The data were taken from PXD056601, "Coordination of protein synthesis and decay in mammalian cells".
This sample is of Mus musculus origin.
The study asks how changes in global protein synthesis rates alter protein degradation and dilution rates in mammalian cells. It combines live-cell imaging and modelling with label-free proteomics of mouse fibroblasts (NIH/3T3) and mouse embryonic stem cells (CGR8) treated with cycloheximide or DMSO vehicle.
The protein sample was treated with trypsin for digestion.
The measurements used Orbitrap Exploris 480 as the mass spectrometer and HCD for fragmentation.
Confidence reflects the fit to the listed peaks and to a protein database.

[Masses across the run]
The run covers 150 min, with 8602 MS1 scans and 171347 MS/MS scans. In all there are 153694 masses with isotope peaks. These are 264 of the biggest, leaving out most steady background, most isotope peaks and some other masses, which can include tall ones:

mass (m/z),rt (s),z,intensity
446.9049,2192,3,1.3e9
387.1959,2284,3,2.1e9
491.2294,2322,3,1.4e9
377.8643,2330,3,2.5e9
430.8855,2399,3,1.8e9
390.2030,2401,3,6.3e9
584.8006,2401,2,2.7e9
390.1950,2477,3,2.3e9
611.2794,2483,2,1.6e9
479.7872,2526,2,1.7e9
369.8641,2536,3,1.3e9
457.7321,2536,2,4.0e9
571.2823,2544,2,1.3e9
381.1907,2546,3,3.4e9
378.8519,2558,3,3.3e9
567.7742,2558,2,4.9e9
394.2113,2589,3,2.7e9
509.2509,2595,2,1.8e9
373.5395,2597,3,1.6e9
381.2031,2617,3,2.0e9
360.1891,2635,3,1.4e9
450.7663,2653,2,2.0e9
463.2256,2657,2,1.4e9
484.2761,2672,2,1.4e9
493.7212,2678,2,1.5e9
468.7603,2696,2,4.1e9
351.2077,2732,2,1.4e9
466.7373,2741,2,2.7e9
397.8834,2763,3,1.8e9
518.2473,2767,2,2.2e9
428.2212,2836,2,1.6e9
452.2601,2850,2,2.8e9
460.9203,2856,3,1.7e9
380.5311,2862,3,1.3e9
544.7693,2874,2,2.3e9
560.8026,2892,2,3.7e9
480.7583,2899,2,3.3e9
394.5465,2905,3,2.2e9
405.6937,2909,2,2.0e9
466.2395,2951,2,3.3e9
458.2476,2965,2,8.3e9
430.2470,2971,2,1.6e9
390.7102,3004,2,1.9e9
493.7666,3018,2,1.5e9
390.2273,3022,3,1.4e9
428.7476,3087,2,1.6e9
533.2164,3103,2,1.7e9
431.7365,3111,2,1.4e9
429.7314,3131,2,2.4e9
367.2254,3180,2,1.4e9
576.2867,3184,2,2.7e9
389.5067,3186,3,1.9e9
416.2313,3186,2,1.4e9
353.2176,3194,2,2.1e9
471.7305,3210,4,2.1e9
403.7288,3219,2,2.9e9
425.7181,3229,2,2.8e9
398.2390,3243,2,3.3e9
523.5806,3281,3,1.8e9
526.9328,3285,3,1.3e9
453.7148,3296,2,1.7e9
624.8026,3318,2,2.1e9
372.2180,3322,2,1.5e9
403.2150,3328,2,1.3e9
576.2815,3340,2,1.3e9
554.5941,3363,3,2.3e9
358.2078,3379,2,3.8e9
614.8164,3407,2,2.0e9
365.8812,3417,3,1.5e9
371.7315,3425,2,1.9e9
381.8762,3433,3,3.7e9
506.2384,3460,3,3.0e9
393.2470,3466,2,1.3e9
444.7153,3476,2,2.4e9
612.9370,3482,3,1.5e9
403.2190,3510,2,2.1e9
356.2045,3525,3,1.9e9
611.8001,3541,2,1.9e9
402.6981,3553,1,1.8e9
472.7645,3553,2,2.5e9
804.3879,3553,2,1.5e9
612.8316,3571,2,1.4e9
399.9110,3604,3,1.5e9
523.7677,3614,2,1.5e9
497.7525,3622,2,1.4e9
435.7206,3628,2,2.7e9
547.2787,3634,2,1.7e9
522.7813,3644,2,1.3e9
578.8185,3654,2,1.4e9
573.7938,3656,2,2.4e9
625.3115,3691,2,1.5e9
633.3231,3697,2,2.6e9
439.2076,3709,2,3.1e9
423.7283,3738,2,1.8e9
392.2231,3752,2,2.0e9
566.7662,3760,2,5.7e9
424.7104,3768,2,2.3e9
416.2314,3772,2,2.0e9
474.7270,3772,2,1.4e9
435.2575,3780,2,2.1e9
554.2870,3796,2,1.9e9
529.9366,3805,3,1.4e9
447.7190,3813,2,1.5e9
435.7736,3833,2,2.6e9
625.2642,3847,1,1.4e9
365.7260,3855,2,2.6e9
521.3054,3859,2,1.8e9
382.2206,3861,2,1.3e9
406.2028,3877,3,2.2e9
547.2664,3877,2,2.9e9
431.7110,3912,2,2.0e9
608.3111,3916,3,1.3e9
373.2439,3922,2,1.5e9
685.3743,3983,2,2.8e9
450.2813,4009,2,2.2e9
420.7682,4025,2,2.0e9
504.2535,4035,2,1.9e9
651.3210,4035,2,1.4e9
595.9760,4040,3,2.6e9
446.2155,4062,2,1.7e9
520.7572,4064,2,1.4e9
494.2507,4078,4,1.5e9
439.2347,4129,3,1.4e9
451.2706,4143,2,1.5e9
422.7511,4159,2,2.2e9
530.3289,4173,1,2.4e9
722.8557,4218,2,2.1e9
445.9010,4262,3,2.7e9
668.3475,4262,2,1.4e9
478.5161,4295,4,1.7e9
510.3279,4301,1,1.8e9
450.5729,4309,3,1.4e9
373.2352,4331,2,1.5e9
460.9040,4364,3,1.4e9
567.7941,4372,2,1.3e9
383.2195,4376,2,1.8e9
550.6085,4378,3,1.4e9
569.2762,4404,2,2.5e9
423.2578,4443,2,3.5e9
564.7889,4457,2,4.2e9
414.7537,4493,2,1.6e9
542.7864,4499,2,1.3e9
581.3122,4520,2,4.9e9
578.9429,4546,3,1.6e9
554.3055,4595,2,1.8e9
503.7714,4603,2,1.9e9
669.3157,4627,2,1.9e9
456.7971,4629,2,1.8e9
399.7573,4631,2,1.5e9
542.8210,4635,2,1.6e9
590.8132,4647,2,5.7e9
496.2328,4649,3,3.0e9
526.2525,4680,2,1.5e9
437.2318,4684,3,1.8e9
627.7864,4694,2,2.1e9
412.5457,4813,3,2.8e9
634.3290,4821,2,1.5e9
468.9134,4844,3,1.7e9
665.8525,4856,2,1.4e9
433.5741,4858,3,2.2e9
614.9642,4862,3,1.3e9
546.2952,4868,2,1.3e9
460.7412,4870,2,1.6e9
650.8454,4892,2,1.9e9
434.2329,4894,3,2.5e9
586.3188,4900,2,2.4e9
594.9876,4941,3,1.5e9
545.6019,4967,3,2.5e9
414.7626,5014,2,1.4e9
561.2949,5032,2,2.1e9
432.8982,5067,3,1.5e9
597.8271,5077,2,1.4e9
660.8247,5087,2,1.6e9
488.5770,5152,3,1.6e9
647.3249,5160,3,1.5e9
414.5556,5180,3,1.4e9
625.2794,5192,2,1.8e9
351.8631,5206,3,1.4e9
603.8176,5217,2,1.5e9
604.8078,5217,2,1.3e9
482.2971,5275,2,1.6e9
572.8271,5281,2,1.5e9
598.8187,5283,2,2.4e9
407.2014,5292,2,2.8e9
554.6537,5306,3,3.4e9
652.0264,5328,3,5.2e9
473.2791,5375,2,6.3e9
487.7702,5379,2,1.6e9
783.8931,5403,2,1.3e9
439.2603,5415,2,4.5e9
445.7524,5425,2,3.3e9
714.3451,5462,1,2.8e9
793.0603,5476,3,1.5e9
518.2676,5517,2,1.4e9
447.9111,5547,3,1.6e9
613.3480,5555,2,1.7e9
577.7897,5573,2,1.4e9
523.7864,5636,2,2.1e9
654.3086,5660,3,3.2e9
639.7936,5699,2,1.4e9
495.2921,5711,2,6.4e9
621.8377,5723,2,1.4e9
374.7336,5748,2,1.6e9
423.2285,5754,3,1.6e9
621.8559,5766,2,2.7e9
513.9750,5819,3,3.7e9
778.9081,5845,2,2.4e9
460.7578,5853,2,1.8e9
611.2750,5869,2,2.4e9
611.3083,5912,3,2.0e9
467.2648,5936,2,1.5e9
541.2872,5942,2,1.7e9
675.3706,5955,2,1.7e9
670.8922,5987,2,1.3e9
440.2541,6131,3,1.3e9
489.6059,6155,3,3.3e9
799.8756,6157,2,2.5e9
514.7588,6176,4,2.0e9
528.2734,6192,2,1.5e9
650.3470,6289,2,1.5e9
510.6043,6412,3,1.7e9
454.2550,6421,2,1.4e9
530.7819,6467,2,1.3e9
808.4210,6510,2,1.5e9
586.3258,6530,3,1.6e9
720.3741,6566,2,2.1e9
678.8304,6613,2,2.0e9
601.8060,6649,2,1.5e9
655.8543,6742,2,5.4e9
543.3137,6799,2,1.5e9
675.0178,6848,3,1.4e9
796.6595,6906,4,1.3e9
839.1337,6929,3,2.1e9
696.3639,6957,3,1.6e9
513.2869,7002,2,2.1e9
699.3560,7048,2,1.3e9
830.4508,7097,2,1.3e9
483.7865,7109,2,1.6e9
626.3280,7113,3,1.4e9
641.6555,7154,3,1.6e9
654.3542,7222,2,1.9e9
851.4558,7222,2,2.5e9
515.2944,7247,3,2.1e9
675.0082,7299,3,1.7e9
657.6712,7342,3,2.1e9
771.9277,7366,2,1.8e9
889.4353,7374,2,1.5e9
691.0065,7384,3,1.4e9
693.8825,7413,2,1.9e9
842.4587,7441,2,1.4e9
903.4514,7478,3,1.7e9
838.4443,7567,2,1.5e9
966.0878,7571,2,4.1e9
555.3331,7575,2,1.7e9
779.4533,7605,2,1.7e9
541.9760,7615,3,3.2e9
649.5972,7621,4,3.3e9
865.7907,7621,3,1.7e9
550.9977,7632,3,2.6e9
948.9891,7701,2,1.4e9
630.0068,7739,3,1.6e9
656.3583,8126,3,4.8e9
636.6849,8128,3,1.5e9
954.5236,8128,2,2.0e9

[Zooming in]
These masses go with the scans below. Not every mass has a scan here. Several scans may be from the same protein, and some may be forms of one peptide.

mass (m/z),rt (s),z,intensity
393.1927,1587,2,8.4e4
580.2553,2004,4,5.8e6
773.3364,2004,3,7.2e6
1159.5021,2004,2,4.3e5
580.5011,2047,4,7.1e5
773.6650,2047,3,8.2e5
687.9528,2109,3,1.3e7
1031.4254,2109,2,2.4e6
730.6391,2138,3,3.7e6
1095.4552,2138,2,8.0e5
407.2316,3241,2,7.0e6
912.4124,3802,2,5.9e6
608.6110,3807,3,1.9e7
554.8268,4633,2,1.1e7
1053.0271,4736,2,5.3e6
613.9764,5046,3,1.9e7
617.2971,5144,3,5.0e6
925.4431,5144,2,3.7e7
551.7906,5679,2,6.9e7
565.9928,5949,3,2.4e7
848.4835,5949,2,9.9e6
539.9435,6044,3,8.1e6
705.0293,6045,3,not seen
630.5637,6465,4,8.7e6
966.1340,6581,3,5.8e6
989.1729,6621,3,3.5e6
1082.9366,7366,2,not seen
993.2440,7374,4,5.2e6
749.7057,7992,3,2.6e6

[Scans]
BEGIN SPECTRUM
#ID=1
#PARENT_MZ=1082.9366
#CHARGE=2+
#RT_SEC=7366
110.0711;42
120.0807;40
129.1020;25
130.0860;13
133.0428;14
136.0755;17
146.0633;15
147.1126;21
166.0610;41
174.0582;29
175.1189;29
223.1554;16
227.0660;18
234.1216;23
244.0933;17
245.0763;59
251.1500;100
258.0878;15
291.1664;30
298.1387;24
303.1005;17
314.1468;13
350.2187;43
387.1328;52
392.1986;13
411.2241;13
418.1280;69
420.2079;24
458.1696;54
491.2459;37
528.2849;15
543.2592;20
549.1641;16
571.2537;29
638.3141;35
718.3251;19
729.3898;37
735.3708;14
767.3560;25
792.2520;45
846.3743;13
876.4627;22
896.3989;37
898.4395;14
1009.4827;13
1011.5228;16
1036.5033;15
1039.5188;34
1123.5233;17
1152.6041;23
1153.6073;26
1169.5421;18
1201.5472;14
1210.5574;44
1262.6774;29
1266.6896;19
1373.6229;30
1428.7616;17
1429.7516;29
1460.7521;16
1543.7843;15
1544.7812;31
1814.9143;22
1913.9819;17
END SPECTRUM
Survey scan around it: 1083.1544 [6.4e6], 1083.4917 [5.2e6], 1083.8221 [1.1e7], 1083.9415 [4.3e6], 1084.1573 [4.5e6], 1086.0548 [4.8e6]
Matches:
  (+42.01)-MEDMNEYSNIEEFAEGSK (high, 99%)
Protein: Heterogeneous nuclear ribonucleoprotein D-like (Hnrnpdl, Q9Z130)
Peak assignments:
- Imm-F, 120.0807
- y1-H2O, 129.1020
- y1-NH3, 130.0860
- Imm-Y, 136.0755
- a1, 146.0633
- y1, 147.1126
- b1, 174.0582
- y3, 291.1664
- b2, 303.1005
- b3, 418.1280
- y4, 420.2079
- y5, 491.2459
- b4, 549.1641
- y6, 638.3141
- y7, 767.3560
- b6, 792.2520
- y8, 896.3989
- y9, 1009.4827
- y10, 1123.5233
- y11, 1210.5574
- y12, 1373.6229

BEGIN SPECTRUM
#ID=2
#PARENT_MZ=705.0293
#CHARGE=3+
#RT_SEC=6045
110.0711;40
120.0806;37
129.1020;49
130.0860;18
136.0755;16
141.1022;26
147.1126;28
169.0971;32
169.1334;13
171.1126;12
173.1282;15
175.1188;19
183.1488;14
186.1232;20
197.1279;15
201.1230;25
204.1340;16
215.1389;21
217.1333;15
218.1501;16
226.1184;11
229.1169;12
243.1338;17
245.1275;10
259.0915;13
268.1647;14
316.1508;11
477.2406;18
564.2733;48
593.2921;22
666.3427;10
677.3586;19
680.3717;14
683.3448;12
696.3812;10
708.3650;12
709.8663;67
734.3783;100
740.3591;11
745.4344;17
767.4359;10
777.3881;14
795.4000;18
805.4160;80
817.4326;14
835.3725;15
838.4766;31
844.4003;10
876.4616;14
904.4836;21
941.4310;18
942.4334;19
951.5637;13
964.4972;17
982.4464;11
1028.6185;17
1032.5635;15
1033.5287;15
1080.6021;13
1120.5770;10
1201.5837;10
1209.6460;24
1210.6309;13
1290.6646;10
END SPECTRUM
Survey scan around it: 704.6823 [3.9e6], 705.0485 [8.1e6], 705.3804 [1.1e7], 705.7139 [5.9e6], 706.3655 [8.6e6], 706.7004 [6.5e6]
Matches:
  LGTHEGLSPTPFMNSNLIGK (fairly high, 90%)
Protein: Transcription factor 12 (Tcf12, Q61286)
Peak assignments:
- Imm-H, 110.0711
- Imm-F, 120.0806
- y1-H2O, 129.1020
- y1-NH3, 130.0860
- y1, 147.1126
- b2, 171.1126
- y2-H2O, 186.1232
- y2, 204.1340
- a7, 680.3717
- b7, 708.3650
- b8-H2O, 777.3881
- b8, 795.4000
- y8, 876.4616
- y10, 1120.5770
Likely also present: NKPLNSLALEEVAGLSSQSR/3 at m/z 705.05, with y1 175.1188, y4 477.2406, y5 564.2733, y6 677.3586, y7 734.3783, b7 767.4359, y8 805.4160, b8 838.4766, y9 904.4836, b9 951.5637, y10 1033.5287, b10 1080.6021, b11 1209.6460

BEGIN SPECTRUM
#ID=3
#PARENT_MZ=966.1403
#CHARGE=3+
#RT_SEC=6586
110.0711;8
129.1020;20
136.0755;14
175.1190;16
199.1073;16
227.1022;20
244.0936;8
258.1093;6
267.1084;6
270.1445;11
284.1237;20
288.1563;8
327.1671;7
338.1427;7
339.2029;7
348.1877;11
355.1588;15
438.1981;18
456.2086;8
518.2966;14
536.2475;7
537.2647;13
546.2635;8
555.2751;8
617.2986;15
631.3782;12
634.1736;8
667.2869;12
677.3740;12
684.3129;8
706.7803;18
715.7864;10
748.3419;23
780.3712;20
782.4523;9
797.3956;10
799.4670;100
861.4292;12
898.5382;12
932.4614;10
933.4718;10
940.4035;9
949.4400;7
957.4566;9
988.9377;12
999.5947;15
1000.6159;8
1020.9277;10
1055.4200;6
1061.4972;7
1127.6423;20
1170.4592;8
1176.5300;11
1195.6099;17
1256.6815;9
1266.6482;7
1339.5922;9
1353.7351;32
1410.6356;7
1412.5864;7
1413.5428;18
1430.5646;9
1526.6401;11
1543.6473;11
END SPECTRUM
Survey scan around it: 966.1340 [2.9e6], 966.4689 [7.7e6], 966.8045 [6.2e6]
Matches:
  QSLSHMLC(+57.02)DDQDLPEGATVPALGLSNK (fairly high, 90%)
Protein: Elongator complex protein 2 (Elp2, Q91WG4)
Peak assignments:
- Imm-H, 110.0711
- y1-H2O, 129.1020
- PE-CO internal, 199.1073
- PE internal, 227.1022
- DQ internal, 244.0936
- EGA internal, 258.1093
- SLS-H2O internal, 270.1445
- PEG internal, 284.1237
- SLS internal, 288.1563
- PALG internal, 339.2029
- y3, 348.1877
- PEGA internal, 355.1588
- PEGAT internal, 456.2086
- y5, 518.2966
- b5-NH3, 536.2475
- PEGATV internal, 555.2751
- y6, 631.3782
- b6-NH3, 667.2869
- y14++, 677.3740
- b6, 684.3129
- b12-H2O++, 706.7803
- b12++, 715.7864
- b7-NH3, 780.3712
- b7, 797.3956
- y8, 799.4670
- y9, 898.5382
- b8-NH3, 940.4035
- y10, 999.5947
- b9-NH3, 1055.4200
- y12, 1127.6423
- b10-NH3, 1170.4592
- y13, 1256.6815
- y14, 1353.7351
- b12-NH3, 1413.5428
- b12, 1430.5646
- b13-NH3, 1526.6401
- b13, 1543.6473

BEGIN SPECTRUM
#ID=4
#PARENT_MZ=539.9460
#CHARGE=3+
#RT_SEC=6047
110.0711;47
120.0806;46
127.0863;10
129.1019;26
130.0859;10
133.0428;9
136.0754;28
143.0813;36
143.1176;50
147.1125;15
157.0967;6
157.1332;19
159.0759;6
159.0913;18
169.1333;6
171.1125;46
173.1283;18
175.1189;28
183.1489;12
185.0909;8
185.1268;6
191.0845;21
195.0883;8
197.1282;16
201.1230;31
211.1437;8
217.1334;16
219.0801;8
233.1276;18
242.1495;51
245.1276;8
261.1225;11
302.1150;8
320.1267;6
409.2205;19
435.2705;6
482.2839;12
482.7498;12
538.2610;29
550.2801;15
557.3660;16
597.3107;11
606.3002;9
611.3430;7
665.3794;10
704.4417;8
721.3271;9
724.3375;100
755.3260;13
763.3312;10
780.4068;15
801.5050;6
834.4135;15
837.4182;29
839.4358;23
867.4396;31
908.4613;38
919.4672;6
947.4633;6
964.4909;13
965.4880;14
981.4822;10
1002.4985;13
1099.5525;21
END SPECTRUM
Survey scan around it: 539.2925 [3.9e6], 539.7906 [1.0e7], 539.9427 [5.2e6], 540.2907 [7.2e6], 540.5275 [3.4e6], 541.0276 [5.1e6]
Matches:
  SMTVVPYLEDLHGR picked at isotope +1 (fairly high, 90%)
Protein: Serine/threonine-protein kinase STK11 (Stk11, Q9WTK7)
Peak assignments:
- Imm-H, 110.0711
- Imm-Y, 136.0754
- y1, 175.1189
- a2, 191.0845
- b2, 219.0801
- b3-H2O, 302.1150
- b3, 320.1267
- y4, 482.2839
- y9++, 550.2801
- y5, 597.3107
- y7, 839.4358
- y8, 1002.4985
- y9, 1099.5525

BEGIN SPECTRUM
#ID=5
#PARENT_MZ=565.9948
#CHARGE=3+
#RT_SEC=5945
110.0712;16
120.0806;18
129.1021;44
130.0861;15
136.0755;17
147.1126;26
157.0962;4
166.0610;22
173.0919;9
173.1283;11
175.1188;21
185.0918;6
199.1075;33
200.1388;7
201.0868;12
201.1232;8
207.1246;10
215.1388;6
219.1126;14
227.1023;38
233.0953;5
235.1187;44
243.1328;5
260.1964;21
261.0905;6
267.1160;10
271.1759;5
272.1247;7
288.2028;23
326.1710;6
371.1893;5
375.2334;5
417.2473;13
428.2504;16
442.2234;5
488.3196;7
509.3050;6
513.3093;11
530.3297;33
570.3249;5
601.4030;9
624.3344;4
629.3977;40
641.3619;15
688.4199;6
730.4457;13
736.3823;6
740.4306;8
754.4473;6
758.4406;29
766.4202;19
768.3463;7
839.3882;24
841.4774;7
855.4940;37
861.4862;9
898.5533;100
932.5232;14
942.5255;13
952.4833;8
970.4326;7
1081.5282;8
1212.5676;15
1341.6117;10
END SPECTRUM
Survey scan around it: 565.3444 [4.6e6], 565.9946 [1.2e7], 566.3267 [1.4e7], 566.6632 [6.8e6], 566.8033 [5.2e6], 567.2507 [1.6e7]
Matches:
  AKLEQALSPEVLELR (high, 98%)
Protein: BolA-like protein 1 (Bola1, Q9D8S9)
Peak assignments:
- y1, 175.1188
- b2, 200.1388
- y2-NH3, 271.1759
- y2, 288.2028
- PEV internal, 326.1710
- LEQ internal, 371.1893
- y3, 417.2473
- y7++, 428.2504
- y4, 530.3297
- b5, 570.3249
- b6-NH3, 624.3344
- y5, 629.3977
- b6, 641.3619
- y6-H2O, 740.4306
- b7, 754.4473
- y6, 758.4406
- b8, 841.4774
- y7, 855.4940
- y8, 942.5255

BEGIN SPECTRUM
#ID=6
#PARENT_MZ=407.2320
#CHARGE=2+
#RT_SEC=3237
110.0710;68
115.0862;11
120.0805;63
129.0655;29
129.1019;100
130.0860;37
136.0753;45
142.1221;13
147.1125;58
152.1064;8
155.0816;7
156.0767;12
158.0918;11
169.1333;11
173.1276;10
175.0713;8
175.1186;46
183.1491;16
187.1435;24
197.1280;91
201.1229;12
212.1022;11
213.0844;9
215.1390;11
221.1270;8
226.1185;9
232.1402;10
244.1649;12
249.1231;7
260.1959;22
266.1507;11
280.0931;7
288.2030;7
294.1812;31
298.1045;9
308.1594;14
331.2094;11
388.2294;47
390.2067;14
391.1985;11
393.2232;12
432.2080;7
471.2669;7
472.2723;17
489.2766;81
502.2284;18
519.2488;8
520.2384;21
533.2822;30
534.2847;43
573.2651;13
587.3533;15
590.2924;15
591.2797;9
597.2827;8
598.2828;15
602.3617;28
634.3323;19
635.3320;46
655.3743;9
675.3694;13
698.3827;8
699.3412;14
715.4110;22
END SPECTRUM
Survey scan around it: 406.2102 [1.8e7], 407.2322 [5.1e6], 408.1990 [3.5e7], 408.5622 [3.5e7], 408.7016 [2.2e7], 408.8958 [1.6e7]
Matches:
  NPLTGVGR (high, 99%)
Protein: RNA-binding protein 34 (Rbm34, Q8C5L7)
Peak assignments:
- y1-NH3, 158.0918
- y1, 175.1186
- b2, 212.1022
- y2, 232.1402
- b3-NH3, 308.1594
- y3, 331.2094
- y4, 388.2294
- y5-H2O, 471.2669
- y5, 489.2766
- y6, 602.3617

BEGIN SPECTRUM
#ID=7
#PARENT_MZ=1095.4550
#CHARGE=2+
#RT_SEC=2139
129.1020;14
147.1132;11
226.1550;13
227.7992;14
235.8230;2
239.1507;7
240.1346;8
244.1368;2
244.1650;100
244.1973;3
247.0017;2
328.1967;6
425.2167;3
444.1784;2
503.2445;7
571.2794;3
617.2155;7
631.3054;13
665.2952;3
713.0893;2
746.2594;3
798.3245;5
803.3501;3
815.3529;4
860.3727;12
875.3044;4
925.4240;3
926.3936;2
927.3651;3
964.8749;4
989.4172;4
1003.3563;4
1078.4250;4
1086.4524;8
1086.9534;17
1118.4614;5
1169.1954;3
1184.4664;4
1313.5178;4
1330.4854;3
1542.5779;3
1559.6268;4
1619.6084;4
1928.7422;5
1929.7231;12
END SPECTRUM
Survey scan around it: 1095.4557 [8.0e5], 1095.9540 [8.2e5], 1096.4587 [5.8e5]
Matches:
  QKANEEDEQEEGGDGASGDPK (high, 99%)
Protein: 28 kDa heat- and acid-stable phosphoprotein (Pdap1, Q3UHX2)
Peak assignments:
- y1-H2O, 129.1020
- y1, 147.1132
- y2-H2O, 226.1550
- b2-H2O, 239.1507
- b2-NH3, 240.1346
- y2, 244.1650
- b3, 328.1967
- b4-NH3, 425.2167
- y5, 503.2445
- b5, 571.2794
- y7, 631.3054
- b7-NH3, 798.3245
- y9, 803.3501
- b7, 815.3529
- y10, 860.3727
- b8-H2O, 926.3936
- b8-NH3, 927.3651
- b19-H2O++, 964.8749
- y11, 989.4172
- p-H2O++, 1086.4524
- p-NH3++, 1086.9534
- y12, 1118.4614
- b10-NH3, 1184.4664
- b11-NH3, 1313.5178
- b14-NH3, 1542.5779
- b14, 1559.6268
- y16, 1619.6084
- b19-H2O, 1928.7422
- b19-NH3, 1929.7231

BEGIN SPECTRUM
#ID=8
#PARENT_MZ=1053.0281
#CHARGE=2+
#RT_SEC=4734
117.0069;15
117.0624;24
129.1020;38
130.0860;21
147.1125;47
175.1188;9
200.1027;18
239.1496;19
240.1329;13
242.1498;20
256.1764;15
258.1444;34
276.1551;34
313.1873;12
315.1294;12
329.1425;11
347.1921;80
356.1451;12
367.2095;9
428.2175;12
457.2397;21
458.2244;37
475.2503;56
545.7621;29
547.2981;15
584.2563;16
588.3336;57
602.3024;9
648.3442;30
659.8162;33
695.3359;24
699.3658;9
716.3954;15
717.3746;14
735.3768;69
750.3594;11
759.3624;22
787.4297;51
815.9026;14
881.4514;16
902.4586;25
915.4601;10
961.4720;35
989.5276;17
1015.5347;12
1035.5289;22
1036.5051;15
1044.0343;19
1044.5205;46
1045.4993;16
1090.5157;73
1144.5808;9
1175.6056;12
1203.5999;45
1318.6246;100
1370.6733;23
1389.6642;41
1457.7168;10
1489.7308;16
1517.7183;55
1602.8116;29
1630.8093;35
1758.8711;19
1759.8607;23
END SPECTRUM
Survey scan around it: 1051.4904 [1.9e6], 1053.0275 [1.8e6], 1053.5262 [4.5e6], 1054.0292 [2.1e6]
Matches:
  VRQYTSPEEIDAQLQAEK (high, 99%)
Protein: 28 kDa heat- and acid-stable phosphoprotein (Pdap1, Q3UHX2)
Peak assignments:
- y1-H2O, 129.1020
- y1-NH3, 130.0860
- y1, 147.1125
- AQ internal, 200.1027
- b2-NH3, 239.1496
- QL internal, 242.1498
- b2, 256.1764
- y2-H2O, 258.1444
- y2, 276.1551
- AQL internal, 313.1873
- DAQ internal, 315.1294
- QAE internal, 329.1425
- y3, 347.1921
- PEE internal, 356.1451
- b3-NH3, 367.2095
- y4-H2O, 457.2397
- y4-NH3, 458.2244
- y4, 475.2503
- b9++, 545.7621
- b4, 547.2981
- PEEID internal, 584.2563
- y5, 588.3336
- b10++, 602.3024
- b5, 648.3442
- b11++, 659.8162
- b12++, 695.3359
- y6-NH3, 699.3658
- y6, 716.3954
- b6, 735.3768
- b13-H2O++, 750.3594
- b13++, 759.3624
- y7, 787.4297
- b14++, 815.9026
- y8, 902.4586
- b16++, 915.4601
- b8, 961.4720
- y9, 1015.5347
- p-NH3++, 1044.5205
- b9, 1090.5157
- y10, 1144.5808
- a10, 1175.6056
- b10, 1203.5999
- b11, 1318.6246
- y12, 1370.6733
- b12, 1389.6642
- y13, 1457.7168
- a13, 1489.7308
- b13, 1517.7183
- a14, 1602.8116
- b14, 1630.8093
- b15, 1758.8711
- b15 isotope, 1759.8607

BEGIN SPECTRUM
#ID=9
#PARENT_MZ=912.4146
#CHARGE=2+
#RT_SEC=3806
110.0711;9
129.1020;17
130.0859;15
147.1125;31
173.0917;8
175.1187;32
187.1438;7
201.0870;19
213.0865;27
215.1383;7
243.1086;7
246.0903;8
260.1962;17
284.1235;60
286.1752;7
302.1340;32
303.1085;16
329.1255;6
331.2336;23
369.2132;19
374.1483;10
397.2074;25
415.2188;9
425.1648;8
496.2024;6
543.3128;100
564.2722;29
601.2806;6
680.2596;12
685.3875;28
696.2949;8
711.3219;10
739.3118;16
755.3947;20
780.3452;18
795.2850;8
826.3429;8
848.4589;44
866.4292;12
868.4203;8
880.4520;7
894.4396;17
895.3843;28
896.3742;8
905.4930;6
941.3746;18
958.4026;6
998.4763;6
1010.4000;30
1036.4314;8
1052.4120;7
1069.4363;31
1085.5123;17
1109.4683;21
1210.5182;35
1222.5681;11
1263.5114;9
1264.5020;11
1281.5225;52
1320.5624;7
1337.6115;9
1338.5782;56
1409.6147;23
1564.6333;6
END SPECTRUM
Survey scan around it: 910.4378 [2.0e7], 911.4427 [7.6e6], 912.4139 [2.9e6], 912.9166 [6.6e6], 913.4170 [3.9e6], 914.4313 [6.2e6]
Matches:
  MNGALDHSDQPDPDAIK (high, 99%)
Protein: CUGBP Elav-like family member 2 (Celf2, Q9Z0H4)
Peak assignments:
- Imm-H, 110.0711
- y1-H2O, 129.1020
- y1-NH3, 130.0859
- y1, 147.1125
- NGA internal, 243.1086
- b2, 246.0903
- y2, 260.1962
- PDA internal, 284.1235
- b3, 303.1085
- y3, 331.2336
- b4, 374.1483
- PDAI internal, 397.2074
- PDPD internal, 425.1648
- PDPDA internal, 496.2024
- y5, 543.3128
- a7, 711.3219
- b7, 739.3118
- y7, 755.3947
- b8, 826.3429
- y8-NH3, 866.4292
- b9, 941.3746
- y9, 998.4763
- b10-NH3, 1052.4120
- b10, 1069.4363
- y10, 1085.5123
- y11, 1222.5681
- b12-H2O, 1263.5114
- b12, 1281.5225
- y12-NH3, 1320.5624
- b15, 1564.6333

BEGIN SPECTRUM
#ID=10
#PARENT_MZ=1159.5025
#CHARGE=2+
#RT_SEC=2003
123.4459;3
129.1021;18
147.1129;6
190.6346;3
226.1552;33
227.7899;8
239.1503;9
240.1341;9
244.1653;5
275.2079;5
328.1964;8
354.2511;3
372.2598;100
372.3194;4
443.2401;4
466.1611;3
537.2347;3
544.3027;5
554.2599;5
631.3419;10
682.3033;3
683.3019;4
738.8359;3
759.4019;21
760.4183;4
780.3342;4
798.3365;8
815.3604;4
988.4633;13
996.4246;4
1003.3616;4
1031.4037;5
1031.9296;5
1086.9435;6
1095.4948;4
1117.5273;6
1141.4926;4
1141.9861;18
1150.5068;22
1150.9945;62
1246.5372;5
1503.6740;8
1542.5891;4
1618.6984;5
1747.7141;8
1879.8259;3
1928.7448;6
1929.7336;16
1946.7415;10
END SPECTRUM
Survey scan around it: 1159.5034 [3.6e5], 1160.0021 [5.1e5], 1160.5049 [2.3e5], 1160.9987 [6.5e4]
Relative to scan 7, the neutral mass is about 128.10 Da heavier. Shared peaks include that scan's b3, b7 and y1. Moved by the same mass: scan 7's y2 to 372.2598 (y3 here), y5 to 631.3419 (y6 here), y7 to 759.4019 (y8 here), y10 to 988.4633 (y11 here), y11 to 1117.5273 (y12 here).
Matches:
  QKANEEDEQEEGGDGASGDPKK (high, 99%)
Protein: 28 kDa heat- and acid-stable phosphoprotein (Pdap1, Q3UHX2)
Peak assignments:
- y1-H2O, 129.1021
- y1, 147.1129
- PK internal, 226.1552
- b2-H2O, 239.1503
- b2-NH3, 240.1341
- y2, 275.2079
- b3, 328.1964
- y3-H2O, 354.2511
- y3, 372.2598
- y5, 544.3027
- b5-NH3, 554.2599
- y6, 631.3419
- b6-H2O, 682.3033
- b6-NH3, 683.3019
- y8, 759.4019
- b7-NH3, 798.3365
- b7, 815.3604
- y11, 988.4633
- y21-NH3++, 1086.9435
- y21++, 1095.4948
- y12, 1117.5273
- p-H2O++, 1150.5068
- p-NH3++, 1150.9945
- y13, 1246.5372
- y15, 1503.6740
- b14-NH3, 1542.5891
- y16, 1618.6984
- y17, 1747.7141
- b19-H2O, 1928.7448
- b19-NH3, 1929.7336
- b19, 1946.7415

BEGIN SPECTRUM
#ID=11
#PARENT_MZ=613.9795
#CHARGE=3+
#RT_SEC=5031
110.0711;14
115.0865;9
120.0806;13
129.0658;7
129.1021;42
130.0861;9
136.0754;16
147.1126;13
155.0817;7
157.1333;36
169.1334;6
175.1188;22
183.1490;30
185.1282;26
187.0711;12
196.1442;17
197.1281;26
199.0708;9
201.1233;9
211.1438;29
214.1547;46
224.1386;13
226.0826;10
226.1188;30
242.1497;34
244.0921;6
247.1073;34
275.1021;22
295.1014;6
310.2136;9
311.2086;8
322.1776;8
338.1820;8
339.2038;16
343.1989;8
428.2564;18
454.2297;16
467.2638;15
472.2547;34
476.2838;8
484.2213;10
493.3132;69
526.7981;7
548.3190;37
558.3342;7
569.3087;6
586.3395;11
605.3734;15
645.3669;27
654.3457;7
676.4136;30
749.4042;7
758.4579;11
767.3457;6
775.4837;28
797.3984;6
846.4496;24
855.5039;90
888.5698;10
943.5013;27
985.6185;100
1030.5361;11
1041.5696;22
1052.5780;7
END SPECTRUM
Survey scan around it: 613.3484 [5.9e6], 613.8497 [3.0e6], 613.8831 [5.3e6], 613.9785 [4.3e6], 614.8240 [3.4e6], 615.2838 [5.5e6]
Matches:
  ENPQLDISPPC(+57.02)LGGSKK (fairly high, 90%)
Protein: BolA-like protein 1 (Bola1, Q9D8S9)
Peak assignments:
- y1-H2O, 129.1021
- y1-NH3, 130.0861
- y1, 147.1126
- b2-H2O, 226.0826
- b2, 244.0921
- y9++, 472.2547
- y5, 476.2838
- y7, 749.4042
- y8, 846.4496
- y9, 943.5013
- y10, 1030.5361
Likely also present: ALGEPLSAAQLR/2 at m/z 613.35, with y1 175.1188, b2 185.1282, b3 242.1497, y5 558.3342, y6 645.3669, y8 855.5039, y10 1041.5696

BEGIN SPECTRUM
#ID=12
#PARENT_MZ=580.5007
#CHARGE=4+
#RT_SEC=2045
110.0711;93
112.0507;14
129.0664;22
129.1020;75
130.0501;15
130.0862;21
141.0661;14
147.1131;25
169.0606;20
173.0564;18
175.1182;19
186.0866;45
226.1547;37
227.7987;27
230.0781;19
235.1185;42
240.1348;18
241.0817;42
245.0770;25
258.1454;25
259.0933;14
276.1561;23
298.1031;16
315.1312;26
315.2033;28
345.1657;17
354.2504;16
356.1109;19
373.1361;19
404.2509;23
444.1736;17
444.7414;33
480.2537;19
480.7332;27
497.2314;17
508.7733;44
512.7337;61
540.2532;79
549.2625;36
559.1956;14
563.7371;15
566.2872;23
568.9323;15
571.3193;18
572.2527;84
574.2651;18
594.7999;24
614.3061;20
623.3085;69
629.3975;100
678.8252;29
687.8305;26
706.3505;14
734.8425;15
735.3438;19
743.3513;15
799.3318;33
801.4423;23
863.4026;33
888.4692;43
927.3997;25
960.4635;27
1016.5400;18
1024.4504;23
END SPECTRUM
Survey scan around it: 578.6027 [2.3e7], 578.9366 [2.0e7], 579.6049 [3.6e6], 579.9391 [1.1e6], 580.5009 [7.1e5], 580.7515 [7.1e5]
Matches:
  ANEEDEQEEGGDGASGDPKKEK (high, 99%)
Protein: 28 kDa heat- and acid-stable phosphoprotein (Pdap1, Q3UHX2)
Peak assignments:
- GA internal, 129.0664
- y1-H2O, 129.1020
- y1-NH3, 130.0862
- y1, 147.1131
- b2-NH3, 169.0606
- GD internal, 173.0564
- b2, 186.0866
- PK internal, 226.1547
- GGD internal, 230.0781
- EE-H2O internal, 241.0817
- ED internal, 245.0770
- y2-H2O, 258.1454
- EE internal, 259.0933
- y2, 276.1561
- b3-NH3, 298.1031
- b3, 315.1312
- y5++, 315.2033
- PKK internal, 354.2504
- NEE internal, 373.1361
- y3, 404.2509
- b4, 444.1736
- y8++, 444.7414
- y10++, 508.7733
- b5, 559.1956
- y11++, 566.2872
- y12++, 594.7999
- y13-H2O++, 614.3061
- y13++, 623.3085
- y5, 629.3975
- y14-H2O++, 678.8252
- y14++, 687.8305
- y15-H2O++, 743.3513
- y7, 801.4423
- y10, 1016.5400

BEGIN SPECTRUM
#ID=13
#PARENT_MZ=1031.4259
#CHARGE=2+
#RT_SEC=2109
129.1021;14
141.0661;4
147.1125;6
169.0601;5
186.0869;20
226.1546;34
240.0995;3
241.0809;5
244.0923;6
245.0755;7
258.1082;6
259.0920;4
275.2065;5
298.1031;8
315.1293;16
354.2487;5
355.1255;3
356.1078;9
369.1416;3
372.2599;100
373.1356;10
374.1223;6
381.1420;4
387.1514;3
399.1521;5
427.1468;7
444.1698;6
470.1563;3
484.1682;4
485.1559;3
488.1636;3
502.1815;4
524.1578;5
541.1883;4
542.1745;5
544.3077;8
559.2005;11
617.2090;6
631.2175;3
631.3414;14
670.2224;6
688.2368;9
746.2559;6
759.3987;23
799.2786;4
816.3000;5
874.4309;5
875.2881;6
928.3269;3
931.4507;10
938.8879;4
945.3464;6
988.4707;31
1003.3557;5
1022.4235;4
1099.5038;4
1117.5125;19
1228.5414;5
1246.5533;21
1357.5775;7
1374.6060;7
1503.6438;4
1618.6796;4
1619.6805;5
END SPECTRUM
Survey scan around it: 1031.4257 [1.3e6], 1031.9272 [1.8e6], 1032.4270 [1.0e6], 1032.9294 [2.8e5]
Relative to scan 10, this peptide measures about 256.15 Da lighter. Shared peaks include scan 10's y5, y6, y8, y11, y12, y13, y15 and y16. Shifted by that mass: that scan's b7 to 559.2005 (b5 here).
Matches:
  ANEEDEQEEGGDGASGDPKK (high, 99%)
Protein: 28 kDa heat- and acid-stable phosphoprotein (Pdap1, Q3UHX2)
Peak assignments:
- y1-H2O, 129.1021
- y1, 147.1125
- b2-NH3, 169.0601
- b2, 186.0869
- PK internal, 226.1546
- EQ-H2O internal, 240.0995
- EE-H2O internal, 241.0809
- NE internal, 244.0923
- ED internal, 245.0755
- EQ internal, 258.1082
- EE internal, 259.0920
- y2, 275.2065
- b3-NH3, 298.1031
- b3, 315.1293
- y3-H2O, 354.2487
- NEE-H2O internal, 355.1255
- EQE-H2O internal, 369.1416
- y3, 372.2599
- NEE internal, 373.1356
- EQE internal, 387.1514
- b4-NH3, 427.1468
- b4, 444.1698
- NEED internal, 488.1636
- b5-H2O, 541.1883
- b5-NH3, 542.1745
- y5, 544.3077
- b5, 559.2005
- y6, 631.3414
- b6-H2O, 670.2224
- b6, 688.2368
- y8, 759.3987
- b7-NH3, 799.2786
- b7, 816.3000
- y9, 874.4309
- b8-NH3, 928.3269
- y10, 931.4507
- y18++, 938.8879
- b8, 945.3464
- y11, 988.4707
- p-H2O++, 1022.4235
- y12-H2O, 1099.5038
- y12, 1117.5125
- y13-H2O, 1228.5414
- y13, 1246.5533
- y14-NH3, 1357.5775
- y14, 1374.6060
- y15, 1503.6438
- y16, 1618.6796
- y16 isotope, 1619.6805

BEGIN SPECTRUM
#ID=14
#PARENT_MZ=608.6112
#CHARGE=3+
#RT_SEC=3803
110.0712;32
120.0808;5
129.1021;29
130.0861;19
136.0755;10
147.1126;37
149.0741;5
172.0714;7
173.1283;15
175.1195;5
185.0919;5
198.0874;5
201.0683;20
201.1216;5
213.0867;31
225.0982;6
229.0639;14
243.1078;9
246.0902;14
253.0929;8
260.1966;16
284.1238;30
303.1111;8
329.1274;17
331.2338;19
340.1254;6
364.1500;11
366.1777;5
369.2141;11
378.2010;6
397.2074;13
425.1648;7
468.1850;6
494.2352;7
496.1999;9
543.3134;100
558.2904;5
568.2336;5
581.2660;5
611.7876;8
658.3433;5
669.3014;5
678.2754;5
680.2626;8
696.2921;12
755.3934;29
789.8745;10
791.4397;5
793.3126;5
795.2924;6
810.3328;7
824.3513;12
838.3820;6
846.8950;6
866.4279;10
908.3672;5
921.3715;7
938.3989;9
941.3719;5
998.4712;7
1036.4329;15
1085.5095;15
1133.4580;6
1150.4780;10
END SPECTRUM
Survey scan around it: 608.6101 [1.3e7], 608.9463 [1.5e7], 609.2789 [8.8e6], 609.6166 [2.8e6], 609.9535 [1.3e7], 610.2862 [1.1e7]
Same neutral mass as scan 9, in a different charge state and at about the same time. Shared peaks include that scan's b9, y1, y2, y3, y5, y7, y9 and y10.
Matches:
  MNGALDHSDQPDPDAIK (high, 99%)
Protein: CUGBP Elav-like family member 2 (Celf2, Q9Z0H4)
Peak assignments:
- Imm-H, 110.0712
- y1-H2O, 129.1021
- y1-NH3, 130.0861
- y1, 147.1126
- NG internal, 172.0714
- PD-CO internal, 185.0919
- PD internal, 213.0867
- HS internal, 225.0982
- b2-NH3, 229.0639
- NGA internal, 243.1078
- b2, 246.0902
- DH internal, 253.0929
- y2, 260.1966
- PDA internal, 284.1238
- b3, 303.1111
- y3, 331.2338
- DHS internal, 340.1254
- LDH internal, 366.1777
- y7++, 378.2010
- PDAI internal, 397.2074
- PDPD internal, 425.1648
- HSDQ internal, 468.1850
- PDPDA internal, 496.1999
- y5, 543.3134
- y11++, 611.7876
- y6, 658.3433
- y12++, 669.3014
- y7, 755.3934
- y15++, 789.8745
- y16-NH3++, 838.3820
- y16++, 846.8950
- y8-NH3, 866.4279
- b9, 941.3719
- y9, 998.4712
- y10, 1085.5095

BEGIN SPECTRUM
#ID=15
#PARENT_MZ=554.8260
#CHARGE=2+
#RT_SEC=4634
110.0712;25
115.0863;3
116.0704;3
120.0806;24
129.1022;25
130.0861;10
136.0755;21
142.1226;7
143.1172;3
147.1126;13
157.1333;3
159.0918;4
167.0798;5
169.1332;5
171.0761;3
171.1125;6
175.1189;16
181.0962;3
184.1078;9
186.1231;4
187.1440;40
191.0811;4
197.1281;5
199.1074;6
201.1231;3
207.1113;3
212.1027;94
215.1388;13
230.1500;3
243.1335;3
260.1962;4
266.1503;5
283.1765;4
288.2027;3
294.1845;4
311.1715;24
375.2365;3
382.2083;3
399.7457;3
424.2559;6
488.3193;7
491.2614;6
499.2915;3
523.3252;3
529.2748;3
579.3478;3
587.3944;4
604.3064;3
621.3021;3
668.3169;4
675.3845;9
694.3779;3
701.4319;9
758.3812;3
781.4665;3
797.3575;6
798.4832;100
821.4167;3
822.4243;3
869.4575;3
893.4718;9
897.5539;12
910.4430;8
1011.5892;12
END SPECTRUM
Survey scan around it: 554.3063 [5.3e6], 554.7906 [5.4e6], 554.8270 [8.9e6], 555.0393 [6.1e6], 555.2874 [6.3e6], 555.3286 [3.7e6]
Matches: no peptide assigned

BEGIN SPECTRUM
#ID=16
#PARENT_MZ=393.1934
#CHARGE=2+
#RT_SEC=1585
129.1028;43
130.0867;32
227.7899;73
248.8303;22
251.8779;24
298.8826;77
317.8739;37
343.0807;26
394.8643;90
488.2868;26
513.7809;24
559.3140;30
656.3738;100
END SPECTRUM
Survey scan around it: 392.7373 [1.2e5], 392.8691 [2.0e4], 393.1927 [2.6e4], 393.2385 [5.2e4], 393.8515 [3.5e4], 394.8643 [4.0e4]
Matches:
  KHDPSTT (low, 60%)
  something else (low, 40%)
Protein: E3 ubiquitin-protein ligase RNF144B (Rnf144b, Q8BKD6), if the peptide is right
Peak assignments: no ion series assigned

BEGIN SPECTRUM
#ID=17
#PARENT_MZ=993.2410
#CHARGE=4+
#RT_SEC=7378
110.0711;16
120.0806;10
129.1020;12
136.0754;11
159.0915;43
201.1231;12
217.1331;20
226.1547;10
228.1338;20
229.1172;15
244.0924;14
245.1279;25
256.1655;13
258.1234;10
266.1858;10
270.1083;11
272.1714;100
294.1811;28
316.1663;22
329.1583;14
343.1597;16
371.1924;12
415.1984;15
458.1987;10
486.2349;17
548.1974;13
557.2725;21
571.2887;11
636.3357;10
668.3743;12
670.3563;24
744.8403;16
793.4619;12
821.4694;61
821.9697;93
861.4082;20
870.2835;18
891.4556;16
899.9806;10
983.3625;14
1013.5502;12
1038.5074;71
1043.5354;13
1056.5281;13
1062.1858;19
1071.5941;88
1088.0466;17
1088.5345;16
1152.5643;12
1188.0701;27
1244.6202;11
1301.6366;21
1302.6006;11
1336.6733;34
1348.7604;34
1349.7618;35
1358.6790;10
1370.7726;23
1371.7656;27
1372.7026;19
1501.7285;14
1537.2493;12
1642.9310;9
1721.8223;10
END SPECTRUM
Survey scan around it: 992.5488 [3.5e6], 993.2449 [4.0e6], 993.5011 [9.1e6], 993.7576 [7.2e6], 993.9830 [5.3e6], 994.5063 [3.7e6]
Matches:
  VEWAALVQAADTLNLAEVPKEPTEGYEHDETFLRK (fairly high, 90%)
Protein: Multifunctional methyltransferase subunit TRM112-like protein (Trmt112, Q9DCG9)
Peak assignments:
- Imm-H, 110.0711
- Imm-F, 120.0806
- y1-H2O, 129.1020
- Imm-Y, 136.0754
- Imm-W, 159.0915
- a2, 201.1231
- b2, 229.1172
- AAL internal, 256.1655
- WAA internal, 329.1583
- b3, 415.1984
- b4, 486.2349
- b5, 557.2725
- b6, 670.3563
- y6, 793.4619
- y14++, 861.4082
- y7-NH3, 891.4556
- y17++, 1038.5074
- y18++, 1088.0466
- y19++, 1152.5643
- y20++, 1188.0701
- y21++, 1244.6202
- y22++, 1301.6366
- y26++, 1501.7285
- y27++, 1537.2493
- y14, 1721.8223

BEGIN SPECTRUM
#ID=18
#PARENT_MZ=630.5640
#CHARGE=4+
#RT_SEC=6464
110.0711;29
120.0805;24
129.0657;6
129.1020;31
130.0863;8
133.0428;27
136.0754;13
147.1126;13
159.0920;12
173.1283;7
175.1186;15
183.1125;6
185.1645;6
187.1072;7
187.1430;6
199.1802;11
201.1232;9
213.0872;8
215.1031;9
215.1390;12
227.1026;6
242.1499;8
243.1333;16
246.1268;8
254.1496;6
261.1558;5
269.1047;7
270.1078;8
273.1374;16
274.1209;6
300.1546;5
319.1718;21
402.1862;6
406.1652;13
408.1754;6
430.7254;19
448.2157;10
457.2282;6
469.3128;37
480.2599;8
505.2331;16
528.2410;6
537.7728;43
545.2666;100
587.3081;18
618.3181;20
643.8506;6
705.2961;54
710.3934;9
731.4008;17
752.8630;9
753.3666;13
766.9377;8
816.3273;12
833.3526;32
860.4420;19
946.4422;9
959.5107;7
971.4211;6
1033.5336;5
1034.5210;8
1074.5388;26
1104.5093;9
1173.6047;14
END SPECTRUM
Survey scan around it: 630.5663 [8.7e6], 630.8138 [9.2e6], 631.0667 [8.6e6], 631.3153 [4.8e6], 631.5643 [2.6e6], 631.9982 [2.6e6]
Matches:
  MHHVLLEVDVLEGTLQC(+57.02)PESGR (high, 99%)
Protein: Multifunctional methyltransferase subunit TRM112-like protein (Trmt112, Q9DCG9)
Peak assignments:
- Imm-H, 110.0711
- Imm-C(cam), 133.0428
- y1, 175.1186
- VD-CO internal, 187.1072
- TL-CO internal, 187.1430
- VD internal, 215.1031
- TL internal, 215.1390
- PE internal, 227.1026
- LQ internal, 242.1499
- LE internal, 243.1333
- b2, 269.1047
- y5++, 273.1374
- LEG internal, 300.1546
- y3, 319.1718
- b3, 406.1652
- y7-H2O++, 408.1754
- b7++, 430.7254
- y4, 448.2157
- LEVD internal, 457.2282
- b8++, 480.2599
- b4, 505.2331
- y5-NH3, 528.2410
- b9++, 537.7728
- y5, 545.2666
- b10++, 587.3081
- b5, 618.3181
- b11++, 643.8506
- y6, 705.2961
- b6, 731.4008
- y7-NH3, 816.3273
- y7, 833.3526
- b7, 860.4420
- y8, 946.4422
- b8, 959.5107
- b9, 1074.5388
- y10, 1104.5093
- b10, 1173.6047

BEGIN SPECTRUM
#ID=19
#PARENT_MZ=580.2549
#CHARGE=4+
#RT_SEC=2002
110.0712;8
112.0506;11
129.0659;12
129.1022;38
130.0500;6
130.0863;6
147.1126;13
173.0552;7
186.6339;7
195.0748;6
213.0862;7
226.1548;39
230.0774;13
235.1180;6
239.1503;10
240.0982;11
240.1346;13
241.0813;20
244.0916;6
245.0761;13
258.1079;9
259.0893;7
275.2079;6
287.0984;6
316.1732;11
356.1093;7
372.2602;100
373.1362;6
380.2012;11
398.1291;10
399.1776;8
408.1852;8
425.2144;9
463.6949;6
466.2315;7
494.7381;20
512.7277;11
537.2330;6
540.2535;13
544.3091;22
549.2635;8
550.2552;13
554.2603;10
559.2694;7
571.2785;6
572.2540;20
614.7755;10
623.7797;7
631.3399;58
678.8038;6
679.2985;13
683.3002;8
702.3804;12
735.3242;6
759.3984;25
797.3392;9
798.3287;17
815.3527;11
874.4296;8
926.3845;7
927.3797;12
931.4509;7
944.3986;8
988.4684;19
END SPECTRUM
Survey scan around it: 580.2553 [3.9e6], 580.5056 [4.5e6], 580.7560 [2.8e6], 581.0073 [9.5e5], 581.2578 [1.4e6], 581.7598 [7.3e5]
Same neutral mass as scan 10, in a different charge state and at about the same time. Recurring here: scan 10's b7, y1, y2, y3, y5, y6, y8 and y11.
Matches:
  QKANEEDEQEEGGDGASGDPKK (high, 99%)
Protein: 28 kDa heat- and acid-stable phosphoprotein (Pdap1, Q3UHX2)
Peak assignments:
- GA internal, 129.0659
- y1-H2O, 129.1022
- y1-NH3, 130.0863
- y1, 147.1126
- GD internal, 173.0552
- y3++, 186.6339
- DP internal, 213.0862
- PK internal, 226.1548
- GGD internal, 230.0774
- b2-H2O, 239.1503
- EQ-H2O internal, 240.0982
- b2-NH3, 240.1346
- NE internal, 244.0916
- ED internal, 245.0761
- EQ internal, 258.1079
- y2, 275.2079
- GGDG internal, 287.0984
- y6++, 316.1732
- y3, 372.2602
- NEE internal, 373.1362
- y8++, 380.2012
- b7-H2O++, 399.1776
- b7++, 408.1852
- b4-NH3, 425.2144
- b8-H2O++, 463.6949
- y10++, 466.2315
- y11++, 494.7381
- y5, 544.3091
- y12-H2O++, 550.2552
- b5-NH3, 554.2603
- b5, 571.2785
- y13-H2O++, 614.7755
- y13++, 623.7797
- y6, 631.3399
- y14-H2O++, 678.8038
- y14-NH3++, 679.2985
- b6-NH3, 683.3002
- y7, 702.3804
- y8, 759.3984
- b7-H2O, 797.3392
- b7-NH3, 798.3287
- b7, 815.3527
- y9, 874.4296
- b8-H2O, 926.3845
- y10, 931.4509
- b8, 944.3986
- y11, 988.4684

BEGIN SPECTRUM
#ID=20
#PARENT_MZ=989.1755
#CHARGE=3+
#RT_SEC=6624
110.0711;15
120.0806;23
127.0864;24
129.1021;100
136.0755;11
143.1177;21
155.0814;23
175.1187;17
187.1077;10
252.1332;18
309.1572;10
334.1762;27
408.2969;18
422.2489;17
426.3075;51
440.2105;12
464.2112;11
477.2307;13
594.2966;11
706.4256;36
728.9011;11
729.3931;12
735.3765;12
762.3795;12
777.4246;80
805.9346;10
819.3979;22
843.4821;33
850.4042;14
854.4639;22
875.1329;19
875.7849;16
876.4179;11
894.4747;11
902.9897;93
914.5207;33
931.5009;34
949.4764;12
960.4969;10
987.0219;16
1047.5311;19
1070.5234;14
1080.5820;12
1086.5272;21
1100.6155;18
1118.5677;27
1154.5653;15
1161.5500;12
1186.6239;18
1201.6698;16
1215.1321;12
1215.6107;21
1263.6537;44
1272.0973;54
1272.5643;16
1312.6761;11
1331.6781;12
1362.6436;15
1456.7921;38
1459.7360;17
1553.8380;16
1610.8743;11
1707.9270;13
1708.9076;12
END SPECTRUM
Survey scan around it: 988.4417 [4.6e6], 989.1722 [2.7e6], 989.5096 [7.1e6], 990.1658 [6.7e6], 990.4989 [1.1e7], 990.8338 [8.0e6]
Matches:
  GLDGPPGPDGLQGPPGPPGTTSVAHGFLITR (high, 99%)
Protein: a variant or close relative of Collagen alpha-1(IV) chain (Col4a1, P02463)
Peak assignments:
- Imm-H, 110.0711
- Imm-F, 120.0806
- GP-CO internal, 127.0864
- a2, 143.1177
- GP internal, 155.0814
- y1, 175.1187
- SV internal, 187.1077
- GPP internal, 252.1332
- GPPG internal, 309.1572
- y7++, 422.2489
- b5, 440.2105
- PPGPD internal, 464.2112
- b7, 594.2966
- y6, 706.4256
- y14++, 728.9011
- y15++, 777.4246
- y16++, 805.9346
- y7, 843.4821
- y17++, 854.4639
- y18-NH3++, 894.4747
- y18++, 902.9897
- y8, 914.5207
- y19++, 931.5009
- y20-NH3++, 987.0219
- y22++, 1080.5820
- b12-H2O, 1086.5272
- y10, 1100.6155
- b13, 1161.5500
- y24++, 1186.6239
- y11, 1201.6698
- y25++, 1215.1321
- y26++, 1263.6537
- y28-H2O++, 1331.6781
- y14, 1456.7921
- y15, 1553.8380
- y16, 1610.8743
- y17, 1707.9270
Likely also present: ALKLPSTGEGTQFYLFEHVDNAQQFK/3 at m/z 990.17, with b4 426.3075, y6 735.3765, y7 850.4042, y8 949.4764, y11 1362.6436

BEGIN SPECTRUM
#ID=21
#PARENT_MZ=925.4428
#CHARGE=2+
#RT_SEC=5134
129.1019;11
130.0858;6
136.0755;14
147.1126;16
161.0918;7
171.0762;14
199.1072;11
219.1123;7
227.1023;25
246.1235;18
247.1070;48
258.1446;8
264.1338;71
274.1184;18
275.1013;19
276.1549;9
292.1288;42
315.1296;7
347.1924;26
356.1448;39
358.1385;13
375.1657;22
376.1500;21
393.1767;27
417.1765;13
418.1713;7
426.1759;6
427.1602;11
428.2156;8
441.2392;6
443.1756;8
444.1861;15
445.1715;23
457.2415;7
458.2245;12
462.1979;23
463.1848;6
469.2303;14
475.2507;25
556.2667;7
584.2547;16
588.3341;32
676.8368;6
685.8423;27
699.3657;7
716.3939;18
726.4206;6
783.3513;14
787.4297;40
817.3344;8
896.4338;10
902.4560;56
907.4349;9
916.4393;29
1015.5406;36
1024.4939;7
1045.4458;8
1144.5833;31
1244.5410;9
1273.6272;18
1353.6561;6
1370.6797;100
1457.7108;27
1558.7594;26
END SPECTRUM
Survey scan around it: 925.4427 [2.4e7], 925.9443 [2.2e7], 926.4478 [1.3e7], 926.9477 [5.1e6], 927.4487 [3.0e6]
Against scan 8, the neutral mass is about 255.17 Da lighter. Recurring here: scan 8's y5, y6, y7, y8, y9, y10, y12 and y13. Shifted by that mass: scan 8's b4 to 292.1288 (b2 here), b5 to 393.1767 (b3 here).
Matches:
  QYTSPEEIDAQLQAEK (high, 99%)
Protein: 28 kDa heat- and acid-stable phosphoprotein (Pdap1, Q3UHX2)
Peak assignments:
- y1-H2O, 129.1019
- y1-NH3, 130.0858
- Imm-Y, 136.0755
- y1, 147.1126
- PE-CO internal, 199.1072
- PE internal, 227.1023
- y2-H2O, 258.1446
- a2, 264.1338
- b2-H2O, 274.1184
- b2-NH3, 275.1013
- y2, 276.1549
- b2, 292.1288
- DAQ internal, 315.1296
- y3, 347.1924
- PEE internal, 356.1448
- b3-H2O, 375.1657
- b3-NH3, 376.1500
- b3, 393.1767
- IDAQ internal, 428.2156
- SPEE internal, 443.1756
- y4-H2O, 457.2415
- y4-NH3, 458.2245
- b4-H2O, 462.1979
- b4-NH3, 463.1848
- PEEI internal, 469.2303
- y4, 475.2507
- PEEID internal, 584.2547
- y5, 588.3341
- y12-H2O++, 676.8368
- y12++, 685.8423
- y6-NH3, 699.3657
- y6, 716.3939
- y7, 787.4297
- b7-H2O, 817.3344
- y8, 902.4560
- p-H2O++, 916.4393
- y9, 1015.5406
- b9-H2O, 1045.4458
- y10, 1144.5833
- b11-H2O, 1244.5410
- y11, 1273.6272
- y12-NH3, 1353.6561
- y12, 1370.6797
- y13, 1457.7108
- y14, 1558.7594

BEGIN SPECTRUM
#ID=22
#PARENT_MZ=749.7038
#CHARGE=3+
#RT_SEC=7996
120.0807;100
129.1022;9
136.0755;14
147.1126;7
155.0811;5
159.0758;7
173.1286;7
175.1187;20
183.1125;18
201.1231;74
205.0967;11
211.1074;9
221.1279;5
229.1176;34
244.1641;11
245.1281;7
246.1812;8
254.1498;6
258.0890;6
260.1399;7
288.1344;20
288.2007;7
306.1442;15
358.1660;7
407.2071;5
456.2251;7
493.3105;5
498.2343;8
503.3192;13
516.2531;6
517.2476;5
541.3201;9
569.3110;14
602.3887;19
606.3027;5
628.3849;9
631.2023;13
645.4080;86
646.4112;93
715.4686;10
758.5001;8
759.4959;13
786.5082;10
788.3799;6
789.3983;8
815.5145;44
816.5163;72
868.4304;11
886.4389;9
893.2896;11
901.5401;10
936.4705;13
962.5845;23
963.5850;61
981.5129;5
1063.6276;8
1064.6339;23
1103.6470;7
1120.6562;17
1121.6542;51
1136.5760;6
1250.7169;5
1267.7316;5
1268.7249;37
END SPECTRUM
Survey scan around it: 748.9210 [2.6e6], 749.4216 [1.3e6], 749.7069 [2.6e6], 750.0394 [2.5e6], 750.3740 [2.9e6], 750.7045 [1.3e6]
Matches:
  GPVMALPC(+57.02)EEDFDALVSAVVK (high, 99%)
Protein: DNA-binding protein SMUBP-2 (Ighmbp2, P40694)
Peak assignments:
- Imm-F, 120.0807
- y1-H2O, 129.1022
- y1, 147.1126
- b2, 155.0811
- y3++, 173.1286
- y2, 246.1812
- b3, 254.1498
- b5, 456.2251
- y5, 503.3192
- a6, 541.3201
- b6, 569.3110
- y6, 602.3887
- y7, 715.4686
- y8, 786.5082
- y9, 901.5401
Likely also present: EVFGTFGIPFLLR/2 at m/z 748.42, with y1 175.1187, b2 229.1176, y2 288.2007, y5 645.4080, y7 815.5145, y8 962.5845, y9 1063.6276, y10 1120.6562

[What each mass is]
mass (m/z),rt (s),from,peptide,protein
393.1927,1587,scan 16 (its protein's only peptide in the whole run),KHDPSTT (uncertain),"Rnf144b, if the peptide is right (rests on one peptide)"
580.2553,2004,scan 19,QKANEEDEQEEGGDGASGDPKK,Pdap1
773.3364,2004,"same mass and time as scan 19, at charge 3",QKANEEDEQEEGGDGASGDPKK,Pdap1
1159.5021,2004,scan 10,QKANEEDEQEEGGDGASGDPKK,Pdap1
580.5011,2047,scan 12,ANEEDEQEEGGDGASGDPKKEK,Pdap1
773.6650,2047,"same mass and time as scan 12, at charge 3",ANEEDEQEEGGDGASGDPKKEK,Pdap1
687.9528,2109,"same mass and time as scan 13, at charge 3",ANEEDEQEEGGDGASGDPKK,Pdap1
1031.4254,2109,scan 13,ANEEDEQEEGGDGASGDPKK,Pdap1
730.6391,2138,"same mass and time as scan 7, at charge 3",QKANEEDEQEEGGDGASGDPK,Pdap1
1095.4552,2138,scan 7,QKANEEDEQEEGGDGASGDPK,Pdap1
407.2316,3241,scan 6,NPLTGVGR,Rbm34
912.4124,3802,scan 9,MNGALDHSDQPDPDAIK,Celf2
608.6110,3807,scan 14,MNGALDHSDQPDPDAIK,Celf2
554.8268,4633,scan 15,unknown,-
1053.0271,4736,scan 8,VRQYTSPEEIDAQLQAEK,Pdap1
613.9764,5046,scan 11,ENPQLDISPPC(+57.02)LGGSKK,Bola1
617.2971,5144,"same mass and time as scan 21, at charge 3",QYTSPEEIDAQLQAEK,Pdap1
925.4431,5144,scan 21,QYTSPEEIDAQLQAEK,Pdap1
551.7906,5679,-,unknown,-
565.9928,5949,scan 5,AKLEQALSPEVLELR,Bola1
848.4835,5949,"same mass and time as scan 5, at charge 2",AKLEQALSPEVLELR,Bola1
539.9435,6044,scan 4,SMTVVPYLEDLHGR picked at isotope +1,Stk11
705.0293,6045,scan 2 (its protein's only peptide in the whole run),LGTHEGLSPTPFMNSNLIGK,Tcf12 (rests on one peptide)
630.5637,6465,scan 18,MHHVLLEVDVLEGTLQC(+57.02)PESGR,Trmt112
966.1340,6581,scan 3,QSLSHMLC(+57.02)DDQDLPEGATVPALGLSNK,Elp2
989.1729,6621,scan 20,GLDGPPGPDGLQGPPGPPGTTSVAHGFLITR,a variant or close relative of Col4a1
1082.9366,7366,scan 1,(+42.01)-MEDMNEYSNIEEFAEGSK,Hnrnpdl
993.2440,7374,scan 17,VEWAALVQAADTLNLAEVPKEPTEGYEHDETFLRK,Trmt112
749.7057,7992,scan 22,GPVMALPC(+57.02)EEDFDALVSAVVK,Ighmbp2

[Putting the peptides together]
- Scans 5 and 11: 2 peptides of BolA-like protein 1 (Bola1, Q9D8S9). These scans cover residues 38-52 and 116-132 of its 137 residues.
- Scans 7, 8, 10, 12, 13, 19 and 21: 6 peptides of 28 kDa heat- and acid-stable phosphoprotein (Pdap1, Q3UHX2). These scans cover residues 14-55 of its 181 residues.
- Scans 17 and 18: 2 peptides of Multifunctional methyltransferase subunit TRM112-like protein (Trmt112, Q9DCG9). These scans cover residues 49-105 of its 125 residues.